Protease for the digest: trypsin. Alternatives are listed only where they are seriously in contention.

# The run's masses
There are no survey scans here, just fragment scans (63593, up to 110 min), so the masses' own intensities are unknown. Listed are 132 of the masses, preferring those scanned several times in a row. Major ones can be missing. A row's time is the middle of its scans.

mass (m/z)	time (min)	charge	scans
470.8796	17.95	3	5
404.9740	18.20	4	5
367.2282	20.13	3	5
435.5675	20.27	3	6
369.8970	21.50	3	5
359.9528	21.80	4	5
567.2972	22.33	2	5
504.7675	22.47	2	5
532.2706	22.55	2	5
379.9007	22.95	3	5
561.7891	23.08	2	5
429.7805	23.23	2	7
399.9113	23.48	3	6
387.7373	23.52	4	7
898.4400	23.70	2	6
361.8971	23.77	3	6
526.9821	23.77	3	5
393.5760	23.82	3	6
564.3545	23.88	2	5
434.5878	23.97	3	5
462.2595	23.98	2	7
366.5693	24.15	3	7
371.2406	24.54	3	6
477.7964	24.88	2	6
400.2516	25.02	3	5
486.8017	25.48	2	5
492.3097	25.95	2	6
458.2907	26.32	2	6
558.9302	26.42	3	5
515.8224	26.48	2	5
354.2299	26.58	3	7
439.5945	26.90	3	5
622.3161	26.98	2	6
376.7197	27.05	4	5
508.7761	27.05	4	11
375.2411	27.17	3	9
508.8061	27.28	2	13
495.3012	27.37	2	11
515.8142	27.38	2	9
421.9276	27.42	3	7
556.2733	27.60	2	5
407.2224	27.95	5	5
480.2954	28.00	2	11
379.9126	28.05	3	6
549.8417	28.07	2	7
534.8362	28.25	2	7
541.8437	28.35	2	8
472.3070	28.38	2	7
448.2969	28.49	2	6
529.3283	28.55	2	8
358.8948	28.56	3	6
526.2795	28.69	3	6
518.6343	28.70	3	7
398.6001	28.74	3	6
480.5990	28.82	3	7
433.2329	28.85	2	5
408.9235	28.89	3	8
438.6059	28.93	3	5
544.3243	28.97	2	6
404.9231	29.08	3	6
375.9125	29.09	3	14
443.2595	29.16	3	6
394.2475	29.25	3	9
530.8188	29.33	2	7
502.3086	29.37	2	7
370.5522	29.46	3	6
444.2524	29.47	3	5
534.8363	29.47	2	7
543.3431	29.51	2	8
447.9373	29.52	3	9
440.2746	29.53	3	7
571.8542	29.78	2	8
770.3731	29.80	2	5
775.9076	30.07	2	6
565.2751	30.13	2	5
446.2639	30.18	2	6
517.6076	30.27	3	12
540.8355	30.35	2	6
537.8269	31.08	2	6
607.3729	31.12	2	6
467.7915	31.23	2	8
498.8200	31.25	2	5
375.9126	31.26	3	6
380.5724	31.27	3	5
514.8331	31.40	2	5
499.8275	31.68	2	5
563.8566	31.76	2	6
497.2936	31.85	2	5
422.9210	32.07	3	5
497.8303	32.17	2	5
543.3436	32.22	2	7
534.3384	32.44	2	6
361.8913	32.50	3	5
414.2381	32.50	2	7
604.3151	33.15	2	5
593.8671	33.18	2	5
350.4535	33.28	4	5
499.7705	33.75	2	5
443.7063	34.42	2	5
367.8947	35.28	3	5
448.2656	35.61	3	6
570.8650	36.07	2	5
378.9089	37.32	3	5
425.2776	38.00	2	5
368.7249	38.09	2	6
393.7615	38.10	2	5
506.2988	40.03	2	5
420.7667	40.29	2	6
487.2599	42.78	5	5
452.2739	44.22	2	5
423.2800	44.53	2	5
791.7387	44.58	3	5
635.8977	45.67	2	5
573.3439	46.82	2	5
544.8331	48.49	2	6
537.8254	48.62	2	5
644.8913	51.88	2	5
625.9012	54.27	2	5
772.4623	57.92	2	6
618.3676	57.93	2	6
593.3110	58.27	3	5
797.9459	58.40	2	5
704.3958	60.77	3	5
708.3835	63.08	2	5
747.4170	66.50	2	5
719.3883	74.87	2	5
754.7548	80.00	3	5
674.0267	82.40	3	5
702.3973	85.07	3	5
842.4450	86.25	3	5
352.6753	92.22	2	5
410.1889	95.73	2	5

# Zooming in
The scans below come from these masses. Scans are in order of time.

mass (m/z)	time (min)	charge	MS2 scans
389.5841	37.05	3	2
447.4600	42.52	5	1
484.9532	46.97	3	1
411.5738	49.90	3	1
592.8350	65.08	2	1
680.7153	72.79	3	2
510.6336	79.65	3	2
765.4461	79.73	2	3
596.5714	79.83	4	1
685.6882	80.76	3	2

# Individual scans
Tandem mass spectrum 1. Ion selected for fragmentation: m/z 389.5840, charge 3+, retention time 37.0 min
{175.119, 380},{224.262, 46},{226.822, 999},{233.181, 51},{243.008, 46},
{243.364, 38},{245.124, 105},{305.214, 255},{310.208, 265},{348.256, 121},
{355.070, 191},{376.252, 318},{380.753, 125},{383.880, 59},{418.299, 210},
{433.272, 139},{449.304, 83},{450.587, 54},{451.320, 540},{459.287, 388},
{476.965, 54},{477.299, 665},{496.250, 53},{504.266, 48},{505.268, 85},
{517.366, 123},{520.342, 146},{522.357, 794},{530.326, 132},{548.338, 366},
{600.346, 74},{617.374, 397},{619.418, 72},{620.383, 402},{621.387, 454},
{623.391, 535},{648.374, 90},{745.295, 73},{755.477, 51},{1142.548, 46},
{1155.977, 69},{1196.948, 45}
What it could be: unidentified

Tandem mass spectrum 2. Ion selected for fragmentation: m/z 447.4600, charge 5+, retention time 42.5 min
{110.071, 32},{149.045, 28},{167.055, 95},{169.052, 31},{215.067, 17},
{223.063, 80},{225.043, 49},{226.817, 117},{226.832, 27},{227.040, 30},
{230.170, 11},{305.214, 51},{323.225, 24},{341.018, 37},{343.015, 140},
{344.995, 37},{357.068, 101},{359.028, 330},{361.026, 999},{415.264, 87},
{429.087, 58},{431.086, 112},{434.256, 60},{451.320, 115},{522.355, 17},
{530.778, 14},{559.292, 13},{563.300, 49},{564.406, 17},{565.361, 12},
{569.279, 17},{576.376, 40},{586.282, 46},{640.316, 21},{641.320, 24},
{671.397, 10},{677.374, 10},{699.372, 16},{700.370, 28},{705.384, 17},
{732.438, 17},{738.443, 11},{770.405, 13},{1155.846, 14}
What it could be: no confident match

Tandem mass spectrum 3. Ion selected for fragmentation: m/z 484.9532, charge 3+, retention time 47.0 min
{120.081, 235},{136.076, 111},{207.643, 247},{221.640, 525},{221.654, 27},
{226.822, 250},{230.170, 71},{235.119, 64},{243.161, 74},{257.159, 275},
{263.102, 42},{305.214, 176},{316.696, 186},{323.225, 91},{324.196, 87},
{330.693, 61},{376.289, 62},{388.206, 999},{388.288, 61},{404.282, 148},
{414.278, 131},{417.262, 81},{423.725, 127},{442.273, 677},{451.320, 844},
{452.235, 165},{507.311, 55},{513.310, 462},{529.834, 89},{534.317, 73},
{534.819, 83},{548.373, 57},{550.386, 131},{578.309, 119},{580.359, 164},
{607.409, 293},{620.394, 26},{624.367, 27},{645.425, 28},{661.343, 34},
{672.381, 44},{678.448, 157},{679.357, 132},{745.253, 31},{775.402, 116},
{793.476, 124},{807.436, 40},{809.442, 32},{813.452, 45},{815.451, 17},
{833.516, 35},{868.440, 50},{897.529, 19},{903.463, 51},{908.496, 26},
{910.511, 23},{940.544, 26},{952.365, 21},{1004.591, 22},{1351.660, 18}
What it could be:
  [+304.2071]-HAFDAGVK[+304.2071]	99%
Fragment assignments:
- 451.320: y1
- 550.386: y2
- 607.409: y3
- 678.448: y4
- 793.476: y5
- 940.544: y6
- 442.273: b1
- 221.640: b1++
- 513.310: b2
- 257.159: b2++
- 330.693: b3++
- 775.402: b4
- 388.206: b4++
- 423.725: b5++
- 903.463: b6
- 452.235: b6++
- 414.278: a1
- 263.102: internal FD
- 120.081: immonium F
- 305.214: whole tag

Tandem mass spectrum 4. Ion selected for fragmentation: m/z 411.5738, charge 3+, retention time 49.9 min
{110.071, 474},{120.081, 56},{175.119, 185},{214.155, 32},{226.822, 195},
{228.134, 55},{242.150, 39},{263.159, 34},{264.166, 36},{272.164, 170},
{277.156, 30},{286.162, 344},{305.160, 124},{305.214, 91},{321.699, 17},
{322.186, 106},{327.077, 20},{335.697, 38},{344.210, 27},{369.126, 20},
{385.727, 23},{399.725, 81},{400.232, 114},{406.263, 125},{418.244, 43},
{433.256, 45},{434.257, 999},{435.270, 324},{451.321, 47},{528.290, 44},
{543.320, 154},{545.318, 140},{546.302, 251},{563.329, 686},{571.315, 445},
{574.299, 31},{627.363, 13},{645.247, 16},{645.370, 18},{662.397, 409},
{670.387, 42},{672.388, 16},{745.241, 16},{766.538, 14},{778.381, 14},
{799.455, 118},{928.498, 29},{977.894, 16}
What it could be:
  [+304.2071]-EHVQLFR	99%
Fragment assignments:
- 175.119: y1
- 322.186: y2
- 435.270: y3
- 563.329: y4
- 662.397: y5
- 799.455: y6
- 400.232: y6++
- 434.257: b1
- 571.315: b2
- 286.162: b2++
- 670.387: b3
- 335.697: b3++
- 399.725: b4++
- 305.160: y2-NH3
- 418.244: y3-NH3
- 545.318: y4-H2O
- 546.302: y4-NH3
- 645.370: y5-NH3
- 277.156: b2-H2O++
- 406.263: a1
- 543.320: a2
- 214.155: internal QL-CO
- 228.134: internal VQ
- 242.150: internal QL
- 110.071: immonium H
- 120.081: immonium F
- 305.214: whole tag

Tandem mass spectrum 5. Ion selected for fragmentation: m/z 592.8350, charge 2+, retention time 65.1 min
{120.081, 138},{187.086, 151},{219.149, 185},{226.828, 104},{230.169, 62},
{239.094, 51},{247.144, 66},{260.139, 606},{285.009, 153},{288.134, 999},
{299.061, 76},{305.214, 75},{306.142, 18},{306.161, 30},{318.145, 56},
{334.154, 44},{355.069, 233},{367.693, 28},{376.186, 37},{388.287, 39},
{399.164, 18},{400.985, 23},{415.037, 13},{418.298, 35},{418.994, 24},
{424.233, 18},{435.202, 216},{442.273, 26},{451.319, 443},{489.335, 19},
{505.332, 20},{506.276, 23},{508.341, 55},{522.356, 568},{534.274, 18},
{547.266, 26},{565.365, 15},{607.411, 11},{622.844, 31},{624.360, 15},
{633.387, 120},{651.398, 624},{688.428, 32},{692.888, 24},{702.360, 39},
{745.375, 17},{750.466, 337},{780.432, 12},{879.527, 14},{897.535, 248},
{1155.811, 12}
What it could be:
  TWFVEAK[+304.2071]	98%
Fragment assignments:
- 451.319: y1
- 522.356: y2
- 651.398: y3
- 750.466: y4
- 897.535: y5
- 288.134: b2
- 435.202: b3
- 534.274: b4
- 505.332: y2-NH3
- 633.387: y3-H2O
- 879.527: y5-H2O
- 260.139: a2
- 506.276: a4
- 219.149: internal FV-CO
- 247.144: internal FV
- 306.161: internal WF-CO
- 334.154: internal WF
- 376.186: internal FVE
- 120.081: immonium F
- 305.214: whole tag

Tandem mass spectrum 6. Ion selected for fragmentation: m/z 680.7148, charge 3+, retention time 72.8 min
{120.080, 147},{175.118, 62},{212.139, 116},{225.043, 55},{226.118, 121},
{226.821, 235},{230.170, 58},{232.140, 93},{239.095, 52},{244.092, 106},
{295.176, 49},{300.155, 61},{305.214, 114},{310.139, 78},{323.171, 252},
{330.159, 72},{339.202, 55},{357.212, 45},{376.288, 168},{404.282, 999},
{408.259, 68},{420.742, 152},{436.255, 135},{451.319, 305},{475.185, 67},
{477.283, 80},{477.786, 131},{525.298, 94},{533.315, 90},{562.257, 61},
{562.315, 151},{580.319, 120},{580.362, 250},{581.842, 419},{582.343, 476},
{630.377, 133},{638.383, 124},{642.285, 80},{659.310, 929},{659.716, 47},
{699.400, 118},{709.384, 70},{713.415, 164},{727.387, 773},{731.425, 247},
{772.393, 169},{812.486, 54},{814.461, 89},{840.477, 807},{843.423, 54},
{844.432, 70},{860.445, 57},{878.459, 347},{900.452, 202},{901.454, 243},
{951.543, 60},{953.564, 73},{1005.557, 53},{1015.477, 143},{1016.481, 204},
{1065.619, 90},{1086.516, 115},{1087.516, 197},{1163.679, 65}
What it could be:
  [+304.2071]-VPETM[+15.9949]PPQLFEK[+304.2071]	99%
Fragment assignments:
- 451.319: y1
- 580.362: y2
- 1065.619: y6
- 533.315: y6++
- 581.842: y7++
- 404.282: b1
- 630.377: b3
- 731.425: b4
- 878.459: b5
- 951.543: y5-NH3
- 713.415: b4-H2O
- 814.461: b5-CH4SO
- 860.445: b5-H2O
- 376.288: a1
- 323.171: internal PPQ
- 339.202: internal PQL
- 436.255: internal PPQL
- 475.185: internal PETM[+15.9949]
- 120.080: immonium F
- 305.214: whole tag
- 582.343: y7++ iso1
Likely also present: [+304.2071]-STSFLIADGALPSNEGR/3 at m/z 680.36, with y1 175.118, y2 232.140, y5 562.257, y6 659.310, y7 772.393, b5 840.477, y9 900.452, b6 953.564, y10 1015.477, y11 1086.516

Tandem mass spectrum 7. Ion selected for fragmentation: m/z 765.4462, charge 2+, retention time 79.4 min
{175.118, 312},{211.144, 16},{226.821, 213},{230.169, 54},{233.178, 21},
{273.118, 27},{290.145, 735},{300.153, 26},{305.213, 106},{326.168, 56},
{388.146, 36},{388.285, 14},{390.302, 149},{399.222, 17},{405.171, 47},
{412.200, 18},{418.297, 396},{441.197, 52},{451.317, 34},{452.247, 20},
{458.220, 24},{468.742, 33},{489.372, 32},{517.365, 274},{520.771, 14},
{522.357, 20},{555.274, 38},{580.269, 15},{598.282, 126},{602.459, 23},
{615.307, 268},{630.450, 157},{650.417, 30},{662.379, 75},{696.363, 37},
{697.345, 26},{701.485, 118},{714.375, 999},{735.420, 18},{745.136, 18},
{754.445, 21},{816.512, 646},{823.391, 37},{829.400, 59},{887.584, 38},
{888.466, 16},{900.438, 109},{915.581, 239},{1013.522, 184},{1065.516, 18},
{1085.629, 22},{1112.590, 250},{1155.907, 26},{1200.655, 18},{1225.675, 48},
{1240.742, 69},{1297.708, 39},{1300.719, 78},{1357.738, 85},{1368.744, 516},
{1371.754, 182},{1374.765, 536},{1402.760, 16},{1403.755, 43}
What it could be:
  [+304.2071]-LVLADVPLDDR	99%
Fragment assignments:
- 175.118: y1
- 290.145: y2
- 405.171: y3
- 615.307: y5
- 714.375: y6
- 829.400: y7
- 900.438: y8
- 1013.522: y9
- 1112.590: y10
- 418.297: b1
- 517.365: b2
- 630.450: b3
- 701.485: b4
- 816.512: b5
- 915.581: b6
- 1240.742: b9
- 273.118: y2-NH3
- 388.146: y3-NH3
- 598.282: y5-NH3
- 696.363: y6-H2O
- 697.345: y6-NH3
- 390.302: a1
- 489.372: a2
- 602.459: a3
- 887.584: a6
- 211.144: internal PL
- 300.153: internal LAD
- 326.168: internal PLD
- 399.222: internal VLAD
- 441.197: internal PLDD
- 305.213: whole tag

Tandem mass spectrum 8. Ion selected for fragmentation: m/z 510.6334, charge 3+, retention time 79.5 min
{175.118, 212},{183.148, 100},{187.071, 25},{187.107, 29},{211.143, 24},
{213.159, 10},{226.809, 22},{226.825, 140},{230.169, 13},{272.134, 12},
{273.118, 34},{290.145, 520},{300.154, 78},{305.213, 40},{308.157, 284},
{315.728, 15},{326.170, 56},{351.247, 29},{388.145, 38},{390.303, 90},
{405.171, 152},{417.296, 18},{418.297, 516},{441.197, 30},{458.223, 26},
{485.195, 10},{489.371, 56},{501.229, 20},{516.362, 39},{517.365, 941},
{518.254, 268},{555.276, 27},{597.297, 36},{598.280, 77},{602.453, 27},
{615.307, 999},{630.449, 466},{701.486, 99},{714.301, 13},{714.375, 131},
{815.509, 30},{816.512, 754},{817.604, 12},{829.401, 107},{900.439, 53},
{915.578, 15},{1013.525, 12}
The same neutral mass as scan 7, in a different charge state and at about the same time. Shared peaks include scan 7's y1, y2, y3, y5, y6, y7, y8 and y9.
What it could be:
  [+304.2071]-LVLADVPLDDR	99%
Fragment assignments:
- 175.118: y1
- 290.145: y2
- 405.171: y3
- 518.254: y4
- 615.307: y5
- 308.157: y5++
- 714.375: y6
- 829.401: y7
- 900.439: y8
- 1013.525: y9
- 418.297: b1
- 517.365: b2
- 630.449: b3
- 701.486: b4
- 816.512: b5
- 915.578: b6
- 272.134: y2-H2O
- 273.118: y2-NH3
- 388.145: y3-NH3
- 501.229: y4-NH3
- 597.297: y5-H2O
- 598.280: y5-NH3
- 390.303: a1
- 489.371: a2
- 602.453: a3
- 183.148: internal PL-CO
- 187.071: internal AD
- 211.143: internal PL
- 213.159: internal VL
- 300.154: internal LAD
- 326.170: internal PLD
- 441.197: internal PLDD
- 305.213: whole tag

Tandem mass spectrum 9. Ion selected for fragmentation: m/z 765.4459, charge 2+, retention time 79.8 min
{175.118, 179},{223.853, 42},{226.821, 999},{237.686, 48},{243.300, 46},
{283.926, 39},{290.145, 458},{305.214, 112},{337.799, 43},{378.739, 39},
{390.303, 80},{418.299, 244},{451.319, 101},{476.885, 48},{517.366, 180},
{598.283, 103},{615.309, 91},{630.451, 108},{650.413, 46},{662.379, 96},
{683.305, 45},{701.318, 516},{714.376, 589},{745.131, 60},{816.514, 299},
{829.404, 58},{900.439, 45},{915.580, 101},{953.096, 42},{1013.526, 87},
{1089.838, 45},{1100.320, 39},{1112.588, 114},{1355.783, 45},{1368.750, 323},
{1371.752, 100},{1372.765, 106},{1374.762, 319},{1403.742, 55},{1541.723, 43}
Same precursor as scan 7 and at about the same time. The peaks in common include that scan's y1, y2, y5, y6, y7, y8, y9 and y10.
What it could be:
  [+304.2071]-LVLADVPLDDR	99%
Fragment assignments:
- 175.118: y1
- 290.145: y2
- 615.309: y5
- 714.376: y6
- 829.404: y7
- 900.439: y8
- 1013.526: y9
- 1112.588: y10
- 418.299: b1
- 517.366: b2
- 630.451: b3
- 816.514: b5
- 915.580: b6
- 1355.783: b10
- 598.283: y5-NH3
- 390.303: a1
- 305.214: whole tag

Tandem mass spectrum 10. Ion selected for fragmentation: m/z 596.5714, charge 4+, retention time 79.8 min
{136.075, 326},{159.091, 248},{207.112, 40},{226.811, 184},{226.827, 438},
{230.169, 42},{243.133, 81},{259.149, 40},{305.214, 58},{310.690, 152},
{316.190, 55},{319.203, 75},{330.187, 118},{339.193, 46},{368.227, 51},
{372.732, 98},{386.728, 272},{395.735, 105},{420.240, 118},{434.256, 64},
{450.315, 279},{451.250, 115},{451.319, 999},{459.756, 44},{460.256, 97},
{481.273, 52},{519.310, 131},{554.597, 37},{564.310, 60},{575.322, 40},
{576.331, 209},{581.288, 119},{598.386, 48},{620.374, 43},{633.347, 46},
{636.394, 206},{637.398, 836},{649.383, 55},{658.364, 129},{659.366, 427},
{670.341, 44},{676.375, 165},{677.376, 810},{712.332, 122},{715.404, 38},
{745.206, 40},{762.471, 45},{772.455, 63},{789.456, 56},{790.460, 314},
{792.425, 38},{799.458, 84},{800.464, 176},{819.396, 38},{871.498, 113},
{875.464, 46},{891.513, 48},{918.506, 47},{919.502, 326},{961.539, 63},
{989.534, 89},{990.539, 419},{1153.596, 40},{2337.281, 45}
What it could be:
  [+304.2071]-EM[+15.9949]MLELINQPEHFK[+304.2071]	95%
Fragment assignments:
- 451.319: y1
- 598.386: y2
- 368.227: y3++
- 961.539: y5
- 481.273: y5++
- 715.404: y9++
- 434.256: b1
- 581.288: b2
- 712.332: b3
- 305.214: whole tag
Likely also present: [+304.2071]-DVGTLEAYWK[+304.2071]/3 at m/z 597.34, with b2 519.310, b3 576.331, y2 637.398, b4 677.376, b5 790.460, y3 800.464, y4 871.498, b6 919.502, b7 990.539, b8 1153.596

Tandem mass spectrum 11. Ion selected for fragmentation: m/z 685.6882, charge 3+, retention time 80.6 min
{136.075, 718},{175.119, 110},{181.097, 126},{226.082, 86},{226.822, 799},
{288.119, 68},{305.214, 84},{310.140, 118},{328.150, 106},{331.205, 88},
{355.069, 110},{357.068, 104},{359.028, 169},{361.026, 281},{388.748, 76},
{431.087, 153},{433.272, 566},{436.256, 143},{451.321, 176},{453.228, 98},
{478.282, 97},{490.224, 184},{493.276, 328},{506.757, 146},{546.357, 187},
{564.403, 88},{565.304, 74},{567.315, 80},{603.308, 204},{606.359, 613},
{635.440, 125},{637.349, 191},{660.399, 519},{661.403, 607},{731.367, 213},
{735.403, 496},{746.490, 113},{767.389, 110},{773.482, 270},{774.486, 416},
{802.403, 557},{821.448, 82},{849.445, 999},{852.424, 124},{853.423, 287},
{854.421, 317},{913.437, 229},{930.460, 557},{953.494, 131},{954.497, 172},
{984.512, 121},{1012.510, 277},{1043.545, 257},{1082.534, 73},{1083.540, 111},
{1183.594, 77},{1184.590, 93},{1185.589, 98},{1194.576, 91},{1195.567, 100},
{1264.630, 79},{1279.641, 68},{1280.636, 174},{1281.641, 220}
What it could be:
  [+304.2071]-MGLQ[+0.9840]NYLQAQIREEG	98%
Fragment assignments:
- 490.224: y4
- 603.308: y5
- 731.367: y6
- 802.403: y7
- 930.460: y8
- 1043.545: y9
- 436.256: b1
- 493.276: b2
- 606.359: b3
- 735.403: b4
- 849.445: b5
- 1012.510: b6
- 913.437: y8-NH3
- 821.448: a5
- 984.512: a6
- 136.075: immonium Y
- 305.214: whole tag

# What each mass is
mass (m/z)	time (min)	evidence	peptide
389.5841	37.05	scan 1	unlabelled
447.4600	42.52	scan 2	unlabelled
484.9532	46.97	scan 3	[+304.2071]-HAFDAGVK[+304.2071]
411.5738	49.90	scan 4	[+304.2071]-EHVQLFR
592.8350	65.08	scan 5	TWFVEAK[+304.2071]
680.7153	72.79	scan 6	[+304.2071]-VPETM[+15.9949]PPQLFEK[+304.2071]
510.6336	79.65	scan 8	[+304.2071]-LVLADVPLDDR
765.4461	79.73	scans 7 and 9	[+304.2071]-LVLADVPLDDR
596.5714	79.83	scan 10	[+304.2071]-EM[+15.9949]MLELINQPEHFK[+304.2071]
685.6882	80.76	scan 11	[+304.2071]-MGLQ[+0.9840]NYLQAQIREEG